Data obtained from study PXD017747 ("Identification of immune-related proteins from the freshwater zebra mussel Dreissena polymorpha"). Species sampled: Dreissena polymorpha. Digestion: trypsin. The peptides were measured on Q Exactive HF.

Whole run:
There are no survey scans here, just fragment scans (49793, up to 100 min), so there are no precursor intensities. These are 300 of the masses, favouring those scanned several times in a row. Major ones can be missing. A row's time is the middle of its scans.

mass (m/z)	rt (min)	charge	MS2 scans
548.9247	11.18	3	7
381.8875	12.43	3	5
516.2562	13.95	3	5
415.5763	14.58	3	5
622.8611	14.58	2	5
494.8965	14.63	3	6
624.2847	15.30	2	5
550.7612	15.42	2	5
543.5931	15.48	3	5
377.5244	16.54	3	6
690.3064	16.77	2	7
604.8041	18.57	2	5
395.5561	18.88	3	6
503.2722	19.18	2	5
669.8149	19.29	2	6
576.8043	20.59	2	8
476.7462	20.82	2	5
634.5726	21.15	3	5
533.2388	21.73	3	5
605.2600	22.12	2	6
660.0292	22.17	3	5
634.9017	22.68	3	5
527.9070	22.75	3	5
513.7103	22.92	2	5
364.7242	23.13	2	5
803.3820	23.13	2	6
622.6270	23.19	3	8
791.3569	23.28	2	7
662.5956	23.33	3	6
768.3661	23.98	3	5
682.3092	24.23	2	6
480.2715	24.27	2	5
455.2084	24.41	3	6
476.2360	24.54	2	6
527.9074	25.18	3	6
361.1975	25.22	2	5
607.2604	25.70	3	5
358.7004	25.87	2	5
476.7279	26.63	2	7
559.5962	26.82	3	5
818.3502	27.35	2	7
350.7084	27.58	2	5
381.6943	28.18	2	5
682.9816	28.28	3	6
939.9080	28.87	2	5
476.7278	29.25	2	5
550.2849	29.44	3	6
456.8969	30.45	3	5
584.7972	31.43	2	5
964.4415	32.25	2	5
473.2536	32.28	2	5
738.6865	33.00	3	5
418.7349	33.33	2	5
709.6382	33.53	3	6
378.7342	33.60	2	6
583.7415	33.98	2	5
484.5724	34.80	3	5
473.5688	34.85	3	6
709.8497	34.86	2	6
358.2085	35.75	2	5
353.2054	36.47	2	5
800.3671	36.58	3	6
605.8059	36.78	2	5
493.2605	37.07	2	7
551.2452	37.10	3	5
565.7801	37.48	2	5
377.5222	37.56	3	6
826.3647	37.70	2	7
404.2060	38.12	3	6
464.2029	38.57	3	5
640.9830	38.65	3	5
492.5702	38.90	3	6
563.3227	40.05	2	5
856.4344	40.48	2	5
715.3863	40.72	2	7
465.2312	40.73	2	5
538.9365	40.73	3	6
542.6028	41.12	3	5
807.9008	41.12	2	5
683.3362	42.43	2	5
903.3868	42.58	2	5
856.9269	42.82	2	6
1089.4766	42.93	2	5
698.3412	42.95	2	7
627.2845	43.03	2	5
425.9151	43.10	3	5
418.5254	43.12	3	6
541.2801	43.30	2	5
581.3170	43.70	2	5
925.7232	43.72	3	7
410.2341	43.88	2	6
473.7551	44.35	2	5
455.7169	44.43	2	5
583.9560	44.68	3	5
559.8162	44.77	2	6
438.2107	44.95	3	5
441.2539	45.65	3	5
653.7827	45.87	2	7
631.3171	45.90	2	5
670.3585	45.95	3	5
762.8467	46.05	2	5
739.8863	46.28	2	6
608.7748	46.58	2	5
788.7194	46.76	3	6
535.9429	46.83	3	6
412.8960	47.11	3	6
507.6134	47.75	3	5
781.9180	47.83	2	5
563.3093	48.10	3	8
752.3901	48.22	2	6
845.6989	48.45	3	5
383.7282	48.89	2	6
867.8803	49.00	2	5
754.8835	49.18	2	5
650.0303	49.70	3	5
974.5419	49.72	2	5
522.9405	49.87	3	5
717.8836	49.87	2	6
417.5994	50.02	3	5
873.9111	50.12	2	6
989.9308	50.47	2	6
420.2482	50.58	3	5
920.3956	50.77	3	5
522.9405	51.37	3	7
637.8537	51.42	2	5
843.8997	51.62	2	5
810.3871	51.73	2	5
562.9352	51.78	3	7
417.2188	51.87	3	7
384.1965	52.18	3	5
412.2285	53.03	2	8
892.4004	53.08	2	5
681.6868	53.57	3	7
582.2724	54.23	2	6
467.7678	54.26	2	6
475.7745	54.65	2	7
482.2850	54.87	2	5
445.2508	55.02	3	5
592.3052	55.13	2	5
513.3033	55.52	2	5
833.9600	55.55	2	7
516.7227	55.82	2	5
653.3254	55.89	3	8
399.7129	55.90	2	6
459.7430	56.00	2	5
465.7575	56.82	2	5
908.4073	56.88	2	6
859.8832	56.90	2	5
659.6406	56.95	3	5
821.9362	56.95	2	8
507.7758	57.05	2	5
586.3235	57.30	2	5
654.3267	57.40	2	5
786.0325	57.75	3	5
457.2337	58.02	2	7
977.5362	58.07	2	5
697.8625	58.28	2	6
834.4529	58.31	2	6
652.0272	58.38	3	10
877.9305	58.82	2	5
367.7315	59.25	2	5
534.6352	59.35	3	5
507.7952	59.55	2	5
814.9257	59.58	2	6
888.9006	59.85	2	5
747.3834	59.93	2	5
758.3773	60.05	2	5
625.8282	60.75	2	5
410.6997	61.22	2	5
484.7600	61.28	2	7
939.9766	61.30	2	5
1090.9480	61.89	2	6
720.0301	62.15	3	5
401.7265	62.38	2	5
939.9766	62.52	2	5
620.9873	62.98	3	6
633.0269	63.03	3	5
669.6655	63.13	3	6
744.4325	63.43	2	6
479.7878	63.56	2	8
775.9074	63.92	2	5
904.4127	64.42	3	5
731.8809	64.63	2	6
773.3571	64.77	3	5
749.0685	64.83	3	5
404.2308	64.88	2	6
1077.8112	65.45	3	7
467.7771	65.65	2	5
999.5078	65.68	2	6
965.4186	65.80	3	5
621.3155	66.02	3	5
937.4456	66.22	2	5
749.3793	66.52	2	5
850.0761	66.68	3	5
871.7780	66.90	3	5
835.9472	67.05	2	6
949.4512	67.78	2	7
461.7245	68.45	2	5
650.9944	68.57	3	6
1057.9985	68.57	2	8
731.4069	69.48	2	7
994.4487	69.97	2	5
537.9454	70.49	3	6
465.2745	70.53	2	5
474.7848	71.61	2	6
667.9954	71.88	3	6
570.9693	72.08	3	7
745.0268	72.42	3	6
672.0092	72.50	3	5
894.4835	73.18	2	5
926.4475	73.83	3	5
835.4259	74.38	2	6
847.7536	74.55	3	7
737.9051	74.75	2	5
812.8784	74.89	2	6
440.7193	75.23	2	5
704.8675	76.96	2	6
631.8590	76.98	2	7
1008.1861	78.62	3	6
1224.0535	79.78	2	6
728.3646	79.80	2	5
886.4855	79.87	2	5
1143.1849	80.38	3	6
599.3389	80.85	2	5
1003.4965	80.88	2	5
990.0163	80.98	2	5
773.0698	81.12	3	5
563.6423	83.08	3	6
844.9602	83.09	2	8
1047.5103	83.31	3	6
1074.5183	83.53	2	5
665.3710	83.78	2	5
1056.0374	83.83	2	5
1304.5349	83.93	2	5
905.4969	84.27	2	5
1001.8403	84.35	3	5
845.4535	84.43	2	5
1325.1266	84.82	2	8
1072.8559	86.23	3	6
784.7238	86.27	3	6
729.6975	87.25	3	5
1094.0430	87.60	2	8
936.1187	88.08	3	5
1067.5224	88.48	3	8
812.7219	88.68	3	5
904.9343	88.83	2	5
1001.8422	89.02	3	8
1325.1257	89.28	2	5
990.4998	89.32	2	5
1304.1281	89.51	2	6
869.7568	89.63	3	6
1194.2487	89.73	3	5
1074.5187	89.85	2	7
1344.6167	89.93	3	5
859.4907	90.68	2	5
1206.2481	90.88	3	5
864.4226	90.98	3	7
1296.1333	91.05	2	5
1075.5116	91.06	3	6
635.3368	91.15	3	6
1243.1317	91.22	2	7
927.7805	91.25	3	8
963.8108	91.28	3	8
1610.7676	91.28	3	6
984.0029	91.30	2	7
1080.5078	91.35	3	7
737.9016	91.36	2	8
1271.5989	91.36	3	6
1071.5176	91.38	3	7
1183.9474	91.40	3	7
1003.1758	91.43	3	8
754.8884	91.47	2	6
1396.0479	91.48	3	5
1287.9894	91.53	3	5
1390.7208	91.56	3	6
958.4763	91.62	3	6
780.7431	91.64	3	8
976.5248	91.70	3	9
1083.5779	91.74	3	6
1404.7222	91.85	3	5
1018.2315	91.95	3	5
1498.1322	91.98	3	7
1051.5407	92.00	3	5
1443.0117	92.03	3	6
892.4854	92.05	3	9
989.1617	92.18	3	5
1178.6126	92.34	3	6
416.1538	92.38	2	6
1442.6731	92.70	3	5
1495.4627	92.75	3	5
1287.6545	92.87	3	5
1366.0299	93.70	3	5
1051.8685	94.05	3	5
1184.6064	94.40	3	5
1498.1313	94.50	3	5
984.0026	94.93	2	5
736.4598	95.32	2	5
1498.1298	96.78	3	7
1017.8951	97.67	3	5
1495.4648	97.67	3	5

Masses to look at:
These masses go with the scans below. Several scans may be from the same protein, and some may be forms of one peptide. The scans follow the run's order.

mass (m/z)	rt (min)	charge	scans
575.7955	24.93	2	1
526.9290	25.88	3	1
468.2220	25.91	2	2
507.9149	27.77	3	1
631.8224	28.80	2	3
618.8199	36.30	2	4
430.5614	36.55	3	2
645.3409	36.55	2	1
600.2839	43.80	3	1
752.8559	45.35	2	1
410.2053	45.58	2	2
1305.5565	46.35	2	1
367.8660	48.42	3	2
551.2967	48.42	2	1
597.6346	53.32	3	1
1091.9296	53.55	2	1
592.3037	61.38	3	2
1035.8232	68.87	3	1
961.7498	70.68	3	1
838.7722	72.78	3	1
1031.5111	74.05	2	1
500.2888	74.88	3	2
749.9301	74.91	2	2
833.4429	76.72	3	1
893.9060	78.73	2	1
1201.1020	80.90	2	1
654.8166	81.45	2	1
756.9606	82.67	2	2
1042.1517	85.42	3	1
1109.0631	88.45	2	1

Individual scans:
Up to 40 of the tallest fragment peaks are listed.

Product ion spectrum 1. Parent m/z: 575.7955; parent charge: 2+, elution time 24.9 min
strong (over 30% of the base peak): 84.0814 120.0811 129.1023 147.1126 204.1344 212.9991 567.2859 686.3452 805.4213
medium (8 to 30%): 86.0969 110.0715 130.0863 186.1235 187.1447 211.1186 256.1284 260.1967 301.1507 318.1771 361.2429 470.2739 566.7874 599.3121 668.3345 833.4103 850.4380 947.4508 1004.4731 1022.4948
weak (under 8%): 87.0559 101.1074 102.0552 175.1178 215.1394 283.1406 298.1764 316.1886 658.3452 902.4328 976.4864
Matched peaks: 147.11 (y1 +K), 204.13 (y2 +G), 318.18 (y3 +N), 470.27 (b4), 599.31 (b5 +E), 686.35 (b6 +S), 833.41 (b7 +F), 947.45 (b8 +N), 1004.47 (b9 +G), 129.10 (y1-H2O), 130.09 (y1-NH3), 186.12 (y2-H2O), 301.15 (y3-NH3), 211.12 (b2-NH3), 668.33 (b6-H2O), 805.42 (a7), 976.49 (a9), 566.79 (p-H2O++), 567.29 (p-NH3++), 84.08 (immonium K-NH3), 86.10 (immonium L/I), 87.06 (immonium N), 101.11 (immonium K), 102.06 (immonium E), 120.08 (immonium F)
Peptide: ARIEESFNGK [very high, 99%]

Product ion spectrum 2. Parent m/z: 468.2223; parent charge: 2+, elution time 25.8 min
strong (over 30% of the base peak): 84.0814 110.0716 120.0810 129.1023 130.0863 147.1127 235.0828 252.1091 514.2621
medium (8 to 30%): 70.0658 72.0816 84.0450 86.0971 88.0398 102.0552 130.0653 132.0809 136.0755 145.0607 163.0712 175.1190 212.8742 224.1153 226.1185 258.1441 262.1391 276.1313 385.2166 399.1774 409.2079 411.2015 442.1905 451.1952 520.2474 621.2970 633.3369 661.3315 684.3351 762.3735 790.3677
Matched peaks: 147.11 (y1 +K), 262.14 (y2 +D), 409.21 (y3 +F), 684.34 (y5 +FQ), 411.20 (y6++ +H), 252.11 (b2 +NH), 399.18 (b3 +F), 129.10 (y1-H2O), 130.09 (y1-NH3), 235.08 (b2-NH3), 224.12 (a2), 84.05 (immonium Q-NH3), 84.08 (immonium K-NH3), 88.04 (immonium D), 110.07 (immonium H), 120.08 (immonium F)
Peptide: NHFQFDK [very high, 99%]

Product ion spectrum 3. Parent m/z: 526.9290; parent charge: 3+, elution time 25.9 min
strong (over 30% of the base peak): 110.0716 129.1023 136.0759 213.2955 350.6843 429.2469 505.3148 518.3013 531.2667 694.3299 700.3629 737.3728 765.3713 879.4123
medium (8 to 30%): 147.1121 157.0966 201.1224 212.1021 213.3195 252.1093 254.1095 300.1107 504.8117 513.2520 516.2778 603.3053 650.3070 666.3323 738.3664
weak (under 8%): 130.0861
Matched peaks: 147.11 (y1 +K), 429.25 (y4 +PNA), 516.28 (y5 +S), 603.31 (y6 +S), 700.36 (y7 +P), 350.68 (y7++), 531.27 (b4), 694.33 (b5 +Y), 765.37 (b6 +A), 879.41 (b7 +N), 129.10 (y1-H2O), 130.09 (y1-NH3), 201.12 (y2-NH3), 300.11 (b2-NH3), 513.25 (b4-H2O), 737.37 (a6), 212.10 (internal NP), 136.08 (immonium Y)
Peptide: C(cam)RITYANPSSPNAK [very high, 99%]

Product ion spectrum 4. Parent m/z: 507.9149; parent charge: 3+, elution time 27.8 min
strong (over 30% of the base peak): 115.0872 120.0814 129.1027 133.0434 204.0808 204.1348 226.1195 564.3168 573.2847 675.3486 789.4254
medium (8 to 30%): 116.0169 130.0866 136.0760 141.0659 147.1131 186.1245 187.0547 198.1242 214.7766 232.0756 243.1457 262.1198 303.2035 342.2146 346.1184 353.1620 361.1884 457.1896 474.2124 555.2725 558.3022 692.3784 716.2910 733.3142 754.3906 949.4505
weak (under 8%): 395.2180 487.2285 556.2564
Matched peaks: 147.11 (y1 +K), 204.13 (y2 +G), 303.20 (y3 +V), 564.32 (y6 +GGF), 692.38 (y7 +Q), 789.43 (y8 +P), 395.22 (y8++), 949.45 (y9 +C(cam)), 232.08 (b2 +C(cam)A), 346.12 (b3 +N), 474.21 (b4 +K), 573.28 (b5 +V), 733.31 (b6 +C(cam)), 129.10 (y1-H2O), 130.09 (y1-NH3), 186.12 (y2-H2O), 675.35 (y7-NH3), 457.19 (b4-NH3), 555.27 (b5-H2O), 556.26 (b5-NH3), 716.29 (b6-NH3), 133.04 (a1), 204.08 (a2), 198.12 (internal PQ-CO), 226.12 (internal PQ), 243.15 (internal NK), 262.12 (internal GGF), 342.21 (internal NKV), 361.19 (internal GGFV), 487.23 (internal PQGGF), 120.08 (immonium F)
Peptide: C(cam)ANKVC(cam)PQGGFVGK [very high, 99%]

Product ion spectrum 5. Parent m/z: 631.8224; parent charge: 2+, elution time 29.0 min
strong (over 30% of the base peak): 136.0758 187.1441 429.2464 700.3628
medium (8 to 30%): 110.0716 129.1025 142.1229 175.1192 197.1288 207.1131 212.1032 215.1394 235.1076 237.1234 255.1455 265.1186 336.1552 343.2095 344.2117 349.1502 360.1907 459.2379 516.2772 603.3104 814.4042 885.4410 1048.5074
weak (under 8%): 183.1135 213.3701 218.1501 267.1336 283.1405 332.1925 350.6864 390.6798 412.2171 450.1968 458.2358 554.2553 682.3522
Against scan 3, the neutral mass is about 316.13 Da lighter. The peaks in common include that scan's y4, y5, y6, y7 and y7++.
Matched peaks: 218.15 (y2 +AK), 332.19 (y3 +N), 429.25 (y4 +P), 516.28 (y5 +S), 603.31 (y6 +S), 700.36 (y7 +P), 350.69 (y7++), 814.40 (y8 +N), 885.44 (y9 +A), 1048.51 (y10 +Y), 215.14 (b2 +IT), 129.10 (y1-H2O), 412.22 (y4-NH3), 682.35 (y7-H2O), 197.13 (b2-H2O), 360.19 (b3-H2O), 187.14 (a2), 207.11 (internal YA-CO), 212.10 (internal NP), 235.11 (internal YA), 237.12 (internal TY-CO), 265.12 (internal TY), 283.14 (internal ANP), 336.16 (internal TYA), 349.15 (internal YAN), 450.20 (internal TYAN), 554.26 (internal PSSPNA), 136.08 (immonium Y)
Peptide: ITYANPSSPNAK [very high, 99%]

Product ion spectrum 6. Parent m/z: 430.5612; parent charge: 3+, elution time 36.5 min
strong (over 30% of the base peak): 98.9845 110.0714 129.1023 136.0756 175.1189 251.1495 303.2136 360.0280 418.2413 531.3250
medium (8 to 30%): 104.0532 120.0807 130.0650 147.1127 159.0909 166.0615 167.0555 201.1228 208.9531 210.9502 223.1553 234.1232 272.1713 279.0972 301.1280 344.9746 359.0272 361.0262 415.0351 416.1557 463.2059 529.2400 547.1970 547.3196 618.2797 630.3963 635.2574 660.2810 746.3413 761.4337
Matched peaks: 175.12 (y1 +R), 303.21 (y2 +K), 418.24 (y3 +D), 531.33 (y4 +I), 630.40 (y5 +V), 761.43 (y6 +M), 251.15 (b2 +LH), 529.24 (b4 +YD), 660.28 (b5 +M), 223.16 (a2), 279.10 (internal YD), 301.13 (internal HY), 416.16 (internal HYD), 547.20 (internal HYDM), 104.05 (immonium M), 110.07 (immonium H), 136.08 (immonium Y)
Peptide: LHYDMVIDKR [very high, 99%]

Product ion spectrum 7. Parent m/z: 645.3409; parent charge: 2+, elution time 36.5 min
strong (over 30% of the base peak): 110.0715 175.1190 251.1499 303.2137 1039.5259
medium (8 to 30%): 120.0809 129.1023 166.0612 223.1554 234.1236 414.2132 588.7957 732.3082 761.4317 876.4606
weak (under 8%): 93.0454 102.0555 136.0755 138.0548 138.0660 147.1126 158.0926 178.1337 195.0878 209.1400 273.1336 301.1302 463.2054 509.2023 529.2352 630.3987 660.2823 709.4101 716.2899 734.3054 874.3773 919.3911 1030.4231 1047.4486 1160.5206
The same neutral mass as scan 6, at another charge and at about the same time. The peaks in common include scan 6's b2, b4, b5, y1, y2, y5 and y6.
Matched peaks: 175.12 (y1 +R), 303.21 (y2 +K), 630.40 (y5 +VID), 761.43 (y6 +M), 876.46 (y7 +D), 1039.53 (y8 +Y), 588.80 (y9++ +H), 251.15 (b2 +LH), 414.21 (b3 +Y), 529.24 (b4 +D), 660.28 (b5 +M), 158.09 (y1-NH3), 223.16 (a2), 273.13 (internal HY-CO), 301.13 (internal HY), 509.20 (internal YDMV), 110.07 (immonium H), 136.08 (immonium Y)
Peptide: LHYDMVIDKR [high, 90%]

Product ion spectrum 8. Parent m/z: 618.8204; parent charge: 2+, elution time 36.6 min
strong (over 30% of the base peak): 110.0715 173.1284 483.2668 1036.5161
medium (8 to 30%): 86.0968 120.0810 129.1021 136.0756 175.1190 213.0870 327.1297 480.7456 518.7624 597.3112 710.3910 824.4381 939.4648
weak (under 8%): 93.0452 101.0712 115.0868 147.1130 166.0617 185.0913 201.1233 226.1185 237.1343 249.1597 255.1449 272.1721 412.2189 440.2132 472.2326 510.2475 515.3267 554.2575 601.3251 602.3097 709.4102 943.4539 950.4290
Matched peaks: 175.12 (y1 +R), 272.17 (y2 +P), 483.27 (y4 +PN), 597.31 (y5 +N), 710.39 (y6 +L), 824.44 (y7 +N), 939.46 (y8 +D), 1036.52 (y9 +P), 518.76 (y9++), 201.12 (b2 +TV), 255.14 (y2-NH3), 510.25 (y9-NH3++), 173.13 (a2), 185.09 (internal PD-CO), 213.09 (internal PD), 327.13 (internal PDN), 440.21 (internal PDNL), 554.26 (internal PDNLN), 86.10 (immonium L/I)
Peptide: TVPDNLNPNPR [very high, 99%]

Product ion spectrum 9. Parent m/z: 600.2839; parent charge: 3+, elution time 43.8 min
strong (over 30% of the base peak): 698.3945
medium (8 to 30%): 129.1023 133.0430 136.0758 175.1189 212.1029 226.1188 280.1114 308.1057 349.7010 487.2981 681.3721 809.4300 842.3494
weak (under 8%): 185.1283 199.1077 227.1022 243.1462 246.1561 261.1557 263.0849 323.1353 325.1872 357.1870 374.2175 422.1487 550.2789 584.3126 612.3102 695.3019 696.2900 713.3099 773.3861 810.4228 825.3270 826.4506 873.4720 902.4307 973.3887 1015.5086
Matched peaks: 175.12 (y1 +R), 246.16 (y2 +A), 374.22 (y3 +Q), 487.30 (y4 +L), 698.39 (y6 +PN), 349.70 (y6++), 826.45 (y7 +Q), 308.11 (b2 +C(cam)F), 422.15 (b3 +N), 713.31 (b5 +KY), 842.35 (b6 +E), 973.39 (b7 +M), 357.19 (y3-NH3), 584.31 (y5-NH3), 681.37 (y6-NH3), 809.43 (y7-NH3), 695.30 (b5-H2O), 825.33 (b6-NH3), 133.04 (a1), 280.11 (a2), 212.10 (internal PN), 226.12 (internal QP), 243.15 (internal NK), 325.19 (internal PNL), 136.08 (immonium Y)
Peptide: C(cam)FNKYEMQPNLQAR [very high, 99%]

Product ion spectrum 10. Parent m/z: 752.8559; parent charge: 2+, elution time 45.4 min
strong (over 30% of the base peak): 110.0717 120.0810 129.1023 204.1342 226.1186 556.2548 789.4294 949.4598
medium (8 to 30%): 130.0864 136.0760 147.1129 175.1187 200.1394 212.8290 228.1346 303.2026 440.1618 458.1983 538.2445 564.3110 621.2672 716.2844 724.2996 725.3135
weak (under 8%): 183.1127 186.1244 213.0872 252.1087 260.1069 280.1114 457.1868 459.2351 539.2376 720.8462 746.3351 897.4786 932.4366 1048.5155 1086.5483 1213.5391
Relative to scan 4, this peptide measures about 17.03 Da lighter. The peaks in common include that scan's y1, y2, y3, y6, y8 and y9. Moved by the same mass: that scan's b4 to 457.19, b5 to 556.25, b6 to 716.28.
Matched peaks: 147.11 (y1 +K), 204.13 (y2 +G), 303.20 (y3 +V), 564.31 (y6 +GGF), 789.43 (y8 +PQ), 949.46 (y9 +C(cam)), 1048.52 (y10 +V), 457.19 (b4), 556.25 (b5 +V), 716.28 (b6 +C(cam)), 129.10 (y1-H2O), 130.09 (y1-NH3), 186.12 (y2-H2O), 932.44 (y9-NH3), 440.16 (b4-NH3), 538.24 (b5-H2O), 226.12 (internal N(-nh3)K), 260.11 (internal VC(cam)), 120.08 (immonium F)
Peptide: C(cam)AN(-nh3)KVC(cam)PQGGFVGK [moderate, 75%]

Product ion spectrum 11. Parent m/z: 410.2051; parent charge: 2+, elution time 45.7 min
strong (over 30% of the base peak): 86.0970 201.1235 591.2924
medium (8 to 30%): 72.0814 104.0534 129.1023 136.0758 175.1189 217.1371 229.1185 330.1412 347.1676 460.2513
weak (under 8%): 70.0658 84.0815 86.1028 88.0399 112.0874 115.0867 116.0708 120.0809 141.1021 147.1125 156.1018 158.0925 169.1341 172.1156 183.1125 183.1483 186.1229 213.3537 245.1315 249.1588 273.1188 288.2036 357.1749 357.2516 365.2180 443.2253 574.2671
Matched peaks: 175.12 (y1 +R), 347.17 (y3 +GD), 460.25 (y4 +L), 591.29 (y5 +M), 229.12 (b2 +DI), 158.09 (y1-NH3), 273.12 (y2-NH3), 330.14 (y3-NH3), 443.23 (y4-NH3), 574.27 (y5-NH3), 88.04 (a1), 201.12 (a2), 217.14 (internal IM-CO), 245.13 (internal IM), 86.10 (immonium L/I), 104.05 (immonium M), 112.09 (immonium R-NH3)
Peptide: DIMLGDR [very high, 98%]

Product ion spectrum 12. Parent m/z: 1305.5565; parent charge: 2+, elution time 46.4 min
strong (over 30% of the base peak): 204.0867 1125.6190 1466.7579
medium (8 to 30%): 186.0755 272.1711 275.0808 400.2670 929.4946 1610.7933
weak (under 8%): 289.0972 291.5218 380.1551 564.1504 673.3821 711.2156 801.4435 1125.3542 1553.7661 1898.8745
Matched peaks: 272.17 (y2 +PR), 400.27 (y3 +K), 673.38 (y5 +C(cam)I), 801.44 (y6 +Q), 929.49 (y7 +Q), 1125.62 (y9 +PV), 1466.76 (y12 +PED), 1553.77 (y13 +S), 1610.79 (y14 +G), 1898.87 (y16 +C(cam)Q), 275.08 (b2 +NC(cam)), 564.15 (b4 +EC(cam)), 711.22 (b5 +F), 1125.35 (b9-H2O), 289.10 (internal C(cam)Q)
Peptide: NC(cam)EC(cam)FC(cam)QGSPEDPVQQC(cam)IKPR with an M+1 precursor [very high, 99%]

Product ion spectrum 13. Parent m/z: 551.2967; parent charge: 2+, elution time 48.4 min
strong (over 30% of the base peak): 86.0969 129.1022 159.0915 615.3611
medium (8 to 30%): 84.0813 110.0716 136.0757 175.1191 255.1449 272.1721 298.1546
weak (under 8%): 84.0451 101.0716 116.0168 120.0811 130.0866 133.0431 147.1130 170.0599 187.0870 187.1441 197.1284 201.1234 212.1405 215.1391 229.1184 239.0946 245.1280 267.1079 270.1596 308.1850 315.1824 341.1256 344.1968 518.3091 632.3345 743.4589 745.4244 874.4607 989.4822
Matched peaks: 175.12 (y1 +R), 272.17 (y2 +P), 518.31 (y4 +FV), 615.36 (y5 +P), 308.19 (y5++), 743.46 (y6 +K), 255.14 (y2-NH3), 341.13 (b3-H2O), 197.13 (internal VP), 245.13 (internal PF), 315.18 (internal WK), 344.20 (internal PFV), 84.08 (immonium K-NH3), 120.08 (immonium F), 159.09 (immonium W)
Peptide: GDWKPFVPR [very high, 99%]

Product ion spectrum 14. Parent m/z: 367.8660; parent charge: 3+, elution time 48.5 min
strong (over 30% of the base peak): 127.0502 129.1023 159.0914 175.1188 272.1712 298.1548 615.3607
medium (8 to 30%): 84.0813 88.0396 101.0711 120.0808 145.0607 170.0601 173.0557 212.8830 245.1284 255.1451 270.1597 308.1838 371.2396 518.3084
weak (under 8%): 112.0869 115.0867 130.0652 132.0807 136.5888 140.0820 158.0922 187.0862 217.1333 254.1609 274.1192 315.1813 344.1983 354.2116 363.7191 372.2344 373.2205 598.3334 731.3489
Same neutral mass as scan 13, at another charge and at about the same time. The peaks in common include that scan's y1, y2, y4, y5 and y5++.
Matched peaks: 175.12 (y1 +R), 272.17 (y2 +P), 136.59 (y2++), 371.24 (y3 +V), 518.31 (y4 +F), 615.36 (y5 +P), 308.18 (y5++), 372.23 (y6++ +K), 173.06 (b2 +GD), 731.35 (b6), 158.09 (y1-NH3), 254.16 (y2-H2O), 255.15 (y2-NH3), 354.21 (y3-NH3), 598.33 (y5-NH3), 363.72 (y6-NH3++), 145.06 (a2), 217.13 (internal PF-CO), 245.13 (internal PF), 315.18 (internal WK), 344.20 (internal PFV), 373.22 (internal KPF), 84.08 (immonium K-NH3), 88.04 (immonium D), 112.09 (immonium R-NH3), 120.08 (immonium F), 159.09 (immonium W)
Peptide: GDWKPFVPR [very high, 99%]

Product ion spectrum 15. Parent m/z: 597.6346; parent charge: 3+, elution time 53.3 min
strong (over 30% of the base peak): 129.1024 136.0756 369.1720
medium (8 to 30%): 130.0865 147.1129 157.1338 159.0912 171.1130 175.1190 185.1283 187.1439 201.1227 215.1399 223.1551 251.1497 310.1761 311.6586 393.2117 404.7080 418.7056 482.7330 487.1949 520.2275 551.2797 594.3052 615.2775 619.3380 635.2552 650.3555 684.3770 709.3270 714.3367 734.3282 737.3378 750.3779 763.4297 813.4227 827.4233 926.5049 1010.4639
Matched peaks: 147.11 (y1 +K), 310.18 (y2 +Y), 615.28 (y5 +SAM(ox)), 827.42 (y7 +IV), 251.15 (b2 +HL), 311.66 (b5++ +SFH), 737.34 (b6 +D), 369.17 (b6++), 418.71 (b7++ +V), 482.73 (b8++ +Q), 129.10 (y1-H2O), 130.09 (y1-NH3), 393.21 (y3-CH4SO), 551.28 (y5-CH4SO), 763.43 (y7-CH4SO), 223.16 (a2), 201.12 (internal LS), 487.19 (internal SFHD), 136.08 (immonium Y)
Peptide: HLSFHDVQIVSAM(ox)YK [very high, 99%]

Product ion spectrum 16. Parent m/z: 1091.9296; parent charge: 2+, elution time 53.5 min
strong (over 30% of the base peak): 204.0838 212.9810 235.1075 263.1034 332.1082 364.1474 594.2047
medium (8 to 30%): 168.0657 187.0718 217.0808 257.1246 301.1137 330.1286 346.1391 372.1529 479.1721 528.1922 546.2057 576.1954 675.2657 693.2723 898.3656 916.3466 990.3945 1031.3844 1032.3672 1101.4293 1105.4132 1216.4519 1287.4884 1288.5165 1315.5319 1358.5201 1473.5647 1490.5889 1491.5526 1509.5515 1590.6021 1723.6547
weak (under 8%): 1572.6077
Matched peaks: 1288.52 (y12), 1490.59 (y14 +DS), 263.10 (b2 +DF), 364.15 (b3 +T), 479.17 (b4 +D), 594.20 (b5 +D), 693.27 (b6 +V), 1509.55 (b13), 1723.65 (b15 +VD), 990.39 (b18++ +GQA), 187.07 (y2-NH3), 257.12 (y3-H2O), 1358.52 (y13-NH3), 1473.56 (y14-NH3), 1572.61 (y15-NH3), 346.14 (b3-H2O), 576.20 (b5-H2O), 675.27 (b6-H2O), 1491.55 (b13-H2O), 1590.60 (b14-H2O), 235.11 (a2), 217.08 (internal TD), 301.11 (internal DGQ), 330.13 (internal DDV), 332.11 (internal TDD), 372.15 (internal DGQA), 528.19 (internal C(cam)ETH)
Peptide: DFTDDVDSC(cam)ETHSVDGQAAN [high, 90%]

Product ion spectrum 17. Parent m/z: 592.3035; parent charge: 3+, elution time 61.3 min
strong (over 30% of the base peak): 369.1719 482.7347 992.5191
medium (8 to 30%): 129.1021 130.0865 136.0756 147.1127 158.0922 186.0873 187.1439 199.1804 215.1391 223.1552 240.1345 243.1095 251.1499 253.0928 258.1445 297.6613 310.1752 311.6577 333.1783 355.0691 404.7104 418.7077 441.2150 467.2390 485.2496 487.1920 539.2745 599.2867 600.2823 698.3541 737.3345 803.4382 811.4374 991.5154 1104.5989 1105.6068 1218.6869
Compared with scan 15, this peptide measures about 15.99 Da lighter. Shared peaks include scan 15's b2, b5++, b6, b6++, b7++, b8++, y1 and y2. Shifted by that mass: scan 15's y5 to 599.29, y7 to 811.44.
Matched peaks: 147.11 (y1 +K), 310.18 (y2 +Y), 441.22 (y3 +M), 599.29 (y5 +SA), 698.35 (y6 +V), 811.44 (y7 +I), 251.15 (b2 +HL), 485.25 (b4 +SF), 311.66 (b5++ +H), 737.33 (b6 +D), 369.17 (b6++), 418.71 (b7++ +V), 482.73 (b8++ +Q), 539.27 (b9++ +I), 129.10 (y1-H2O), 130.09 (y1-NH3), 467.24 (b4-H2O), 223.16 (a2), 240.13 (internal VSA-H2O), 253.09 (internal HD), 258.14 (internal VSA), 487.19 (internal SFHD), 136.08 (immonium Y)
Peptide: HLSFHDVQIVSAMYK [very high, 99%]
Probable second peptide in the scan: NAGVTLLISTGTLNKDR [z=3] - 186.09 (b2), 243.11 (b3), 803.44 (y7), 991.52 (y9), 1104.60 (y10)

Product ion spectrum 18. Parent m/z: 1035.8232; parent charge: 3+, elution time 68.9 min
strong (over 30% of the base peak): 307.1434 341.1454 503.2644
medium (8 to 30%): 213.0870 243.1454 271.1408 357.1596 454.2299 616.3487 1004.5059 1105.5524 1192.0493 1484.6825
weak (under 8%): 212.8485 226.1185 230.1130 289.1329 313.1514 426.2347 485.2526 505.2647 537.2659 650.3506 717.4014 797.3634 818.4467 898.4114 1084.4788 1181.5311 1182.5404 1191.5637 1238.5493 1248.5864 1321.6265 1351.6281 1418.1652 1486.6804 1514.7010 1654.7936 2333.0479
Matched peaks: no assignments
Peptide: unidentified

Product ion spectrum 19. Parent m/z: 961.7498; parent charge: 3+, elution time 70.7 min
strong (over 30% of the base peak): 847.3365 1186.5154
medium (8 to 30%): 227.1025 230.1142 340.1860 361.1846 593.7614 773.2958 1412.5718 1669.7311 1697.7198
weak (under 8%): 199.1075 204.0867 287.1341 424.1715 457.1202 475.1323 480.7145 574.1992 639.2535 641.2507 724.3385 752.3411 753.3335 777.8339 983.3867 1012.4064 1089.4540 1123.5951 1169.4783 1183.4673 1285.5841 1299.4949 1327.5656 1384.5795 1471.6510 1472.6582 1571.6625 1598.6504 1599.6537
Matched peaks: 361.18 (y3 +ADR), 847.34 (y7), 424.17 (y7++), 480.71 (y8++ +L), 1089.45 (y9 +E), 1186.52 (y10 +P), 593.76 (y10++), 1285.58 (y11 +V), 1471.65 (y12 +W), 1327.57 (y22++), 230.11 (b2 +TQ), 287.13 (b3 +G), 1299.49 (b11), 1412.57 (b12 +I), 1598.65 (b13 +W), 1697.72 (b14 +V), 1169.48 (y10-NH3), 641.25 (b11-H2O++), 1384.58 (a12), 1669.73 (a14), 199.11 (internal PE-CO), 227.10 (internal PE), 340.19 (internal PEL), 1472.66 (y12 iso1), 1599.65 (b13 iso1)
Peptide: TQGYDSEC(cam)RDSIWVPELPNC(cam)DADR [high, 90%]

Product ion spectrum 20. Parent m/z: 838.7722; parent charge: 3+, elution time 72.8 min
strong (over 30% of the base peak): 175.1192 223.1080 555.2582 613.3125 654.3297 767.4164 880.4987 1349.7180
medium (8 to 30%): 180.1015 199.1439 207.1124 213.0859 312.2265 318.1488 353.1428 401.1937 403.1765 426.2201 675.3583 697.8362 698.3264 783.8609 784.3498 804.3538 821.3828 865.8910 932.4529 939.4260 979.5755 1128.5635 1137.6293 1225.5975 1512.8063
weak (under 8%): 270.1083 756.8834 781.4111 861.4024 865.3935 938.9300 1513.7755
Matched peaks: 175.12 (y1 +R), 426.22 (y3 +NH), 555.26 (y4 +E), 654.33 (y5 +V), 767.42 (y6 +I), 880.50 (y7 +L), 979.58 (y8 +V), 1137.63 (y10 +GT), 1349.72 (y12 +PD), 675.36 (y12++), 1512.81 (y13 +Y), 756.88 (y13++), 199.14 (b2 +VV), 312.23 (b3 +L), 213.09 (internal PD), 270.11 (internal PDG), 318.15 (internal LM(ox)G)
Peptide: VVLM(ox)GLSGTQYPDGTVLIVENHR [very high, 99%]

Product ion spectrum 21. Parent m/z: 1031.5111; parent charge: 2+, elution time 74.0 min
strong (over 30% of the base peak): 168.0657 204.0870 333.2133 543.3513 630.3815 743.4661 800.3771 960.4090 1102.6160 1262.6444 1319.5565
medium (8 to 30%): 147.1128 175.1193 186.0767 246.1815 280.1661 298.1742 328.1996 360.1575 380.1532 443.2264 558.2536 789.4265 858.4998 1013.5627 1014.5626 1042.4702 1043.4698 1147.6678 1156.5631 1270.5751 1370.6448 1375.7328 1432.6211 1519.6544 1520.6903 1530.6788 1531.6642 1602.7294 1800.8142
Matched peaks: 147.11 (y1 +K), 246.18 (y2 +V), 333.21 (y3 +S), 543.35 (y5 +PI), 630.38 (y6 +S), 743.47 (y7 +I), 858.50 (y8 +D), 1102.62 (y10 +PF), 1262.64 (y11 +C(cam)), 1375.73 (y12 +L), 328.20 (b3 +KAQ), 443.23 (b4 +D), 558.25 (b5 +D), 800.38 (b7 +EL), 960.41 (b8 +C(cam)), 1319.56 (b11 +PFD), 280.17 (internal ISP-H2O), 298.17 (internal ISP), 360.16 (internal PFD)
Peptide: KAQDDELC(cam)PFDISPISVK [moderate, 75%]

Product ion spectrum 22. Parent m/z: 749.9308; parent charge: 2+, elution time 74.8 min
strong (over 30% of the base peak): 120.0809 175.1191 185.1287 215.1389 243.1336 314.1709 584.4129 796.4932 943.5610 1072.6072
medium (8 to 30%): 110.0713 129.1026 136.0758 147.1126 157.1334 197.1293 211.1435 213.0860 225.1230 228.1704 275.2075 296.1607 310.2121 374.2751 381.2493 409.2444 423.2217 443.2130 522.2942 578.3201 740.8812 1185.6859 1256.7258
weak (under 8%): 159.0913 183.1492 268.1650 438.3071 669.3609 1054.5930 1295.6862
Matched peaks: 147.11 (y1 +K), 275.21 (y2 +K), 374.28 (y3 +V), 584.41 (y5 +PL), 796.49 (y7 +PD), 943.56 (y8 +F), 1072.61 (y9 +E), 1185.69 (y10 +L), 1256.73 (y11 +A), 243.13 (b2 +EI), 314.17 (b3 +A), 129.10 (y1-H2O), 1054.59 (y9-H2O), 225.12 (b2-H2O), 296.16 (b3-H2O), 409.24 (b4-H2O), 215.14 (a2), 157.13 (internal IA-CO), 183.15 (internal PL-CO), 185.13 (internal IA), 211.14 (internal PL), 213.09 (internal PD), 228.17 (internal VK), 310.21 (internal PLV), 423.22 (internal PDPL), 438.31 (internal PLVK), 522.29 (internal PDPLV), 120.08 (immonium F)
Peptide: EIALEFPDPLVKK [very high, 99%]

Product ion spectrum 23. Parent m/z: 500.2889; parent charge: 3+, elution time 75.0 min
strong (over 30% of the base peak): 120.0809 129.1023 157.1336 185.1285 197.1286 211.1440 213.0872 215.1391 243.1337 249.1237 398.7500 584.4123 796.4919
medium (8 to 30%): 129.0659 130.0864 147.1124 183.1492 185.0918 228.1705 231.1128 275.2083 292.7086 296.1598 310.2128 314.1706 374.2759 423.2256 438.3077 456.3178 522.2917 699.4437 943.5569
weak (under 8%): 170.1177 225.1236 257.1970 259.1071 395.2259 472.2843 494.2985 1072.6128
The same neutral mass as scan 22, at another charge and at about the same time. Shared peaks include scan 22's b3, y1, y2, y3, y5, y7, y8 and y9.
Matched peaks: 147.11 (y1 +K), 275.21 (y2 +K), 374.28 (y3 +V), 584.41 (y5 +PL), 292.71 (y5++), 699.44 (y6 +D), 796.49 (y7 +P), 398.75 (y7++), 943.56 (y8 +F), 472.28 (y8++), 1072.61 (y9 +E), 243.13 (b2 +EI), 314.17 (b3 +A), 129.10 (y1-H2O), 130.09 (y1-NH3), 257.20 (y2-H2O), 225.12 (b2-H2O), 296.16 (b3-H2O), 215.14 (a2), 157.13 (internal IA-CO), 183.15 (internal PL-CO), 185.09 (internal PD-CO), 185.13 (internal IA), 211.14 (internal PL), 213.09 (internal PD), 228.17 (internal VK), 310.21 (internal PLV), 423.23 (internal PDPL), 438.31 (internal PLVK), 522.29 (internal PDPLV), 120.08 (immonium F)
Peptide: EIALEFPDPLVKK [very high, 99%]

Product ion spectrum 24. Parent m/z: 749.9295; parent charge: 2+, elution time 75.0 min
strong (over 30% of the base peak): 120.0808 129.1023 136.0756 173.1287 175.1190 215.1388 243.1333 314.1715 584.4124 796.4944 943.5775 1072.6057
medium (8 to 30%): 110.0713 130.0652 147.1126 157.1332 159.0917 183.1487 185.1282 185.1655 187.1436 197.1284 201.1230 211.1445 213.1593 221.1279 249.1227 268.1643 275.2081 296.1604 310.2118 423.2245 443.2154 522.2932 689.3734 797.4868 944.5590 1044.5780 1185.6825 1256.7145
The same neutral mass as scan 23, at another charge and at about the same time. The peaks in common include scan 23's b2, b3, y1, y2, y5, y7 and y9.
Matched peaks: 147.11 (y1 +K), 275.21 (y2 +K), 584.41 (y5 +PLV), 796.49 (y7 +PD), 1072.61 (y9 +EF), 1185.68 (y10 +L), 1256.71 (y11 +A), 243.13 (b2 +EI), 314.17 (b3 +A), 129.10 (y1-H2O), 296.16 (b3-H2O), 215.14 (a2), 157.13 (internal IA-CO), 183.15 (internal PL-CO), 185.13 (internal IA), 185.17 (internal LV-CO), 211.14 (internal PL), 213.16 (internal LV), 310.21 (internal PLV), 423.22 (internal PDPL), 522.29 (internal PDPLV), 120.08 (immonium F)
Peptide: EIALEFPDPLVKK [very high, 99%]

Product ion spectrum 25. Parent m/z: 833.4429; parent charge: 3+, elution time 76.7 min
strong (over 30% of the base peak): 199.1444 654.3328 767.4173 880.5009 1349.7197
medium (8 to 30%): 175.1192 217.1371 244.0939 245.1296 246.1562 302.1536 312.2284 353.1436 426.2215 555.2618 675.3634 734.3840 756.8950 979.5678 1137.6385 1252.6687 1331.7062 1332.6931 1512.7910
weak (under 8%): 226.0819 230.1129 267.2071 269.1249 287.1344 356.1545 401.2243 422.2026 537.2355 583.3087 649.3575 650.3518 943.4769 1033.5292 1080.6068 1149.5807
Compared with scan 20, this peptide measures about 15.99 Da lighter. The peaks in common include scan 20's y6, y7, y8, y10, y12, y12++, y13 and y13++.
Matched peaks: 175.12 (y1 +R), 426.22 (y3 +NH), 555.26 (y4 +E), 654.33 (y5 +V), 767.42 (y6 +I), 880.50 (y7 +L), 979.57 (y8 +V), 1137.64 (y10 +GT), 1252.67 (y11 +D), 1349.72 (y12 +P), 675.36 (y12++), 1512.79 (y13 +Y), 756.90 (y13++), 943.48 (y17++), 199.14 (b2 +VV), 312.23 (b3 +L), 1331.71 (y12-H2O), 1332.69 (y12-NH3), 226.08 (internal EN-H2O), 230.11 (internal TQ), 244.09 (internal EN), 269.12 (internal GTQ-H2O), 287.13 (internal GTQ), 302.15 (internal LMG), 401.22 (internal VLMG), 583.31 (internal PDGTVL)
Peptide: VVLMGLSGTQYPDGTVLIVENHR [very high, 99%]

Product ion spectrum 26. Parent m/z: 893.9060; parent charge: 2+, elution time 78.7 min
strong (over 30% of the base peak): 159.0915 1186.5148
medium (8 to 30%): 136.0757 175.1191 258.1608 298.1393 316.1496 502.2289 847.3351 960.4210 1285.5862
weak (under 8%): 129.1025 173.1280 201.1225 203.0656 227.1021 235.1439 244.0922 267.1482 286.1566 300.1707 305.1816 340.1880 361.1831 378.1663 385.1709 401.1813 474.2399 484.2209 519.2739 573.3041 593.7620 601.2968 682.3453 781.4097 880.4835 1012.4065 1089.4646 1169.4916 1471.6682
Compared with scan 19, this peptide measures about 1096.43 Da lighter. Shared peaks include scan 19's y3, y7, y9, y10, y10++, y11 and y12. Moved by the same mass: scan 19's b11 to 203.07 (b2 here), b12 to 316.15 (b3 here), b13 to 502.23 (b4 here), b14 to 601.30 (b5 here).
Matched peaks: 175.12 (y1 +R), 361.18 (y3 +AD), 847.34 (y7), 960.42 (y8 +L), 1089.46 (y9 +E), 1186.51 (y10 +P), 593.76 (y10++), 1285.59 (y11 +V), 1471.67 (y12 +W), 203.07 (b2 +DS), 316.15 (b3 +I), 502.23 (b4 +W), 601.30 (b5 +V), 1169.49 (y10-NH3), 298.14 (b3-H2O), 484.22 (b4-H2O), 573.30 (a5), 173.13 (internal SI-CO), 201.12 (internal SI), 227.10 (internal PE), 258.16 (internal WV-CO), 286.16 (internal WV), 300.17 (internal IW), 340.19 (internal PEL), 159.09 (immonium W)
Peptide: DSIWVPELPNC(cam)DADR [very high, 99%]

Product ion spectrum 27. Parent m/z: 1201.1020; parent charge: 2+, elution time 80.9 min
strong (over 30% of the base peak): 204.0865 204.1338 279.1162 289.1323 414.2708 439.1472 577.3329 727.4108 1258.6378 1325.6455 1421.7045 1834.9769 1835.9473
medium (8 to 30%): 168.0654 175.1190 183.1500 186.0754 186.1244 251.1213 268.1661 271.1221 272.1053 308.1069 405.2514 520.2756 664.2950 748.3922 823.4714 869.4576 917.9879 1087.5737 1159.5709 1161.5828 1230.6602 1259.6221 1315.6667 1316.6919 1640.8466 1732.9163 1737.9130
Matched peaks: 204.13 (y2 +GK), 414.27 (y4 +PI), 577.33 (y5 +Y), 823.47 (y7 +FV), 1087.57 (y9 +TY), 1640.85 (y14), 1737.91 (y15 +P), 869.46 (y15++), 1834.98 (y16 +P), 917.99 (y16++), 279.12 (b2 +MF), 439.15 (b3 +C(cam)), 664.30 (b5 +KP), 186.12 (y2-H2O), 251.12 (a2), 268.17 (internal PIG), 289.13 (internal C(cam)K), 308.11 (internal FC(cam)), 405.25 (internal PPPI), 520.28 (internal PPPID)
Peptide: MFC(cam)KPPPIDLDTYFVYPIGK [very high, 99%]

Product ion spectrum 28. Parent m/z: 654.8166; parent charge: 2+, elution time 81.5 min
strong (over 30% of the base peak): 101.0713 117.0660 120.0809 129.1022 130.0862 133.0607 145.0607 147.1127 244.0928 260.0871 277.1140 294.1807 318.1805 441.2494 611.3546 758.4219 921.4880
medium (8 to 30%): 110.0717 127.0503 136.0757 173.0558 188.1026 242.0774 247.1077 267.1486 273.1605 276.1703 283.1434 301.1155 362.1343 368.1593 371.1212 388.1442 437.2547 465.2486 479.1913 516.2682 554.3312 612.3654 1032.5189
Matched peaks: 147.11 (y1 +K), 294.18 (y2 +F), 441.25 (y3 +F), 554.33 (y4 +L), 611.35 (y5 +G), 758.42 (y6 +F), 921.49 (y7 +Y), 145.06 (b2 +SG), 260.09 (b3 +D), 388.14 (b4 +Q), 129.10 (y1-H2O), 130.09 (y1-NH3), 276.17 (y2-H2O), 1032.52 (y8-NH3), 127.05 (b2-H2O), 242.08 (b3-H2O), 371.12 (b4-NH3), 117.07 (a2), 173.06 (internal GD), 244.09 (internal DQ), 301.12 (internal GDQ), 318.18 (internal FGL), 368.16 (internal YFG), 465.25 (internal FGLF), 101.07 (immonium Q), 120.08 (immonium F), 136.08 (immonium Y)
Peptide: SGDQYFGLFFK [very high, 99%]

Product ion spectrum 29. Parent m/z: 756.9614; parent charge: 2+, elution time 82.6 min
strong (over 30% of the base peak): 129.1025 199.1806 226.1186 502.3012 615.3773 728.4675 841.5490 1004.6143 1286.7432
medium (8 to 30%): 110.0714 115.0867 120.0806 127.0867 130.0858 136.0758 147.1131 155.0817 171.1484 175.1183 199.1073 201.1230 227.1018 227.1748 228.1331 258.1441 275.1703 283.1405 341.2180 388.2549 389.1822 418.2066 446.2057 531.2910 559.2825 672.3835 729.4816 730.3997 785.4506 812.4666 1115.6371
Matched peaks: 147.11 (y1 +K), 275.17 (y2 +Q), 388.25 (y3 +L), 502.30 (y4 +N), 615.38 (y5 +L), 728.47 (y6 +L), 841.55 (y7 +I), 1004.61 (y8 +Y), 1286.74 (y11 +GPQ), 227.17 (b2 +II), 785.45 (b7), 129.10 (y1-H2O), 130.09 (y1-NH3), 258.14 (y2-NH3), 1115.64 (y9-NH3), 199.18 (a2), 127.09 (internal GP-CO), 155.08 (internal GP), 226.12 (internal PQ), 228.13 (internal LN), 283.14 (internal GPQ), 341.22 (internal LLN), 389.18 (internal PQY), 446.21 (internal GPQY), 136.08 (immonium Y)
Peptide: IIGPQYILLNLQK [very high, 99%]

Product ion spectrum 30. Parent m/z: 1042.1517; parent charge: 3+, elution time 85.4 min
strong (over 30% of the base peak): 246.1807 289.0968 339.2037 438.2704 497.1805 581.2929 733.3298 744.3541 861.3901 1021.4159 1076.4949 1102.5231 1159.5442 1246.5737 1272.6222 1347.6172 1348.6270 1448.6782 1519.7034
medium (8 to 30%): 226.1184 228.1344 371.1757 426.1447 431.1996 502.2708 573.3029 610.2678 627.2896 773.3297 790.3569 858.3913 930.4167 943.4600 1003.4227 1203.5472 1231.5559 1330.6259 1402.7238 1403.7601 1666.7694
Matched peaks: 246.18 (y2 +VK), 581.29 (y5 +GYD), 744.35 (y6 +Y), 858.39 (y7 +N), 1102.52 (y9 +PF), 1159.54 (y10 +G), 1246.57 (y11 +S), 1347.62 (y12 +T), 1448.68 (y13 +T), 1519.70 (y14 +A), 1666.77 (y15 +F), 289.10 (b2 +QC(cam)), 627.29 (b6), 790.36 (b7 +Y), 861.39 (b8 +A), 1021.42 (b9 +C(cam)), 1231.56 (b11 +PI), 1330.63 (b12 +V), 426.14 (b4-NH3), 497.18 (b5-NH3), 610.27 (b6-NH3), 773.33 (b7-NH3), 1003.42 (b9-H2O), 226.12 (internal PGA), 228.13 (internal VQ), 339.20 (internal PGAL), 371.18 (internal C(cam)PI), 438.27 (internal PIVQ), 573.30 (internal PGALYA), 1348.63 (y12 iso1)
Peptide: QC(cam)PGALYAC(cam)PIVQFATTSGPFNYGYDVK [very high, 99%]

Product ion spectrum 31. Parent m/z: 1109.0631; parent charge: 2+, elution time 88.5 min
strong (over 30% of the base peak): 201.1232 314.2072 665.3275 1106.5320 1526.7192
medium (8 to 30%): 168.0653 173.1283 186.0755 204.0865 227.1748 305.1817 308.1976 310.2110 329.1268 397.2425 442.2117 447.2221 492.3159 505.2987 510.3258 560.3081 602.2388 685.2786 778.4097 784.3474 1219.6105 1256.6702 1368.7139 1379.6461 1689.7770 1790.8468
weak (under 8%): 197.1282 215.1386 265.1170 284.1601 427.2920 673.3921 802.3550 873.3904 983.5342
Matched peaks: 305.18 (y3 +ASK), 505.30 (y5 +TV), 665.33 (y6 +C(cam)), 778.41 (y7 +I), 1106.53 (y10 +PC(cam)A), 1219.61 (y11 +L), 1379.65 (y12 +C(cam)), 1526.72 (y13 +F), 1689.78 (y14 +Y), 201.12 (b2 +SL), 314.21 (b3 +L), 427.29 (b4 +L), 510.33 (b5-H2O), 673.39 (b6-H2O), 173.13 (a2), 197.13 (internal LT-H2O), 215.14 (internal LT), 227.17 (internal LL), 265.12 (internal TY), 329.13 (internal PC(cam)A), 442.21 (internal LPC(cam)A), 602.24 (internal PC(cam)AIC(cam))
Peptide: SLLLTYFC(cam)LPC(cam)AIC(cam)TVASK [very high, 99%]

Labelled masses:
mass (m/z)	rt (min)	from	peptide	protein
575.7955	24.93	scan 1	ARIEESFNGK	Sema domain-containing protein (A0A9D4K3P0)
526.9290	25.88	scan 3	C(cam)RITYANPSSPNAK	Metalloendopeptidase (A0A9D4FCS7)
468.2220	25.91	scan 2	NHFQFDK	Metalloendopeptidase (A0A9D4FCS7)
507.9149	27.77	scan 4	C(cam)ANKVC(cam)PQGGFVGK	Metalloendopeptidase (A0A9D4FCS7)
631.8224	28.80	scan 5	ITYANPSSPNAK	Metalloendopeptidase (A0A9D4FCS7)
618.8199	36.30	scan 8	TVPDNLNPNPR	Sema domain-containing protein (A0A9D4K3P0)
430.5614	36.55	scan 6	LHYDMVIDKR	Metalloendopeptidase (A0A9D4FCS7)
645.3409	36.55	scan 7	LHYDMVIDKR	Metalloendopeptidase (A0A9D4FCS7)
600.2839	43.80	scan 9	C(cam)FNKYEMQPNLQAR	a variant or close relative of Metalloendopeptidase (A0A9D4FCS7)
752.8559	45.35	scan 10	C(cam)AN(-nh3)KVC(cam)PQGGFVGK (uncertain)	Metalloendopeptidase (A0A9D4FCS7), if the peptide is right
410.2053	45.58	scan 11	DIMLGDR	Metalloendopeptidase (A0A9D4FCS7)
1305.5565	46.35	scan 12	NC(cam)EC(cam)FC(cam)QGSPEDPVQQC(cam)IKPR with an M+1 precursor	Metalloendopeptidase (A0A9D4FCS7)
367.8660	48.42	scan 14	GDWKPFVPR	Metalloendopeptidase (A0A9D4FCS7)
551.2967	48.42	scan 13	GDWKPFVPR	Metalloendopeptidase (A0A9D4FCS7)
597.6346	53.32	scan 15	HLSFHDVQIVSAM(ox)YK	Metalloendopeptidase (A0A9D4FCS7)
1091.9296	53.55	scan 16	DFTDDVDSC(cam)ETHSVDGQAAN	Metalloendopeptidase (A0A9D4FCS7)
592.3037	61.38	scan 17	HLSFHDVQIVSAMYK	Metalloendopeptidase (A0A9D4FCS7)
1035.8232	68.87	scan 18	unassigned	-
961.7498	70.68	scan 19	TQGYDSEC(cam)RDSIWVPELPNC(cam)DADR	Metalloendopeptidase (A0A9D4FCS7)
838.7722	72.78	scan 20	VVLM(ox)GLSGTQYPDGTVLIVENHR	Metalloendopeptidase (A0A9D4FCS7)
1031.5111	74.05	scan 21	KAQDDELC(cam)PFDISPISVK (uncertain)	-
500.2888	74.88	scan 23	EIALEFPDPLVKK	Sema domain-containing protein (A0A9D4K3P0)
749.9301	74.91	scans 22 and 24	EIALEFPDPLVKK	Sema domain-containing protein (A0A9D4K3P0)
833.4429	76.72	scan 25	VVLMGLSGTQYPDGTVLIVENHR	Metalloendopeptidase (A0A9D4FCS7)
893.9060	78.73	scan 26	DSIWVPELPNC(cam)DADR	Metalloendopeptidase (A0A9D4FCS7)
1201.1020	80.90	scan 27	MFC(cam)KPPPIDLDTYFVYPIGK	Metalloendopeptidase (A0A9D4FCS7)
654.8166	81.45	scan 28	SGDQYFGLFFK	Sema domain-containing protein (A0A9D4K3P0)
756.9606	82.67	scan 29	IIGPQYILLNLQK	Metalloendopeptidase (A0A9D4FCS7)
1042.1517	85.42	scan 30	QC(cam)PGALYAC(cam)PIVQFATTSGPFNYGYDVK	Metalloendopeptidase (A0A9D4FCS7)
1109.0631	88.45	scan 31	SLLLTYFC(cam)LPC(cam)AIC(cam)TVASK	Cornifelin (A0A9D4CPW3)

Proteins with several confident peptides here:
- Scans 1, 8, 22, 23, 24 and 28: 4 peptides of Sema domain-containing protein (DPMN_105722, A0A9D4K3P0). These scans cover residues 113-125, 177-187, 203-212 and 223-233 of its 236 residues.
- Scans 2, 3, 4, 5, 6, 7, 9, 11, 12, 13, 14, 15, 16, 17, 19, 20, 25, 26, 27, 29 and 30: 17 peptides of Metalloendopeptidase (DPMN_149958, A0A9D4FCS7) or of its close relatives. Scan 10 may belong here too.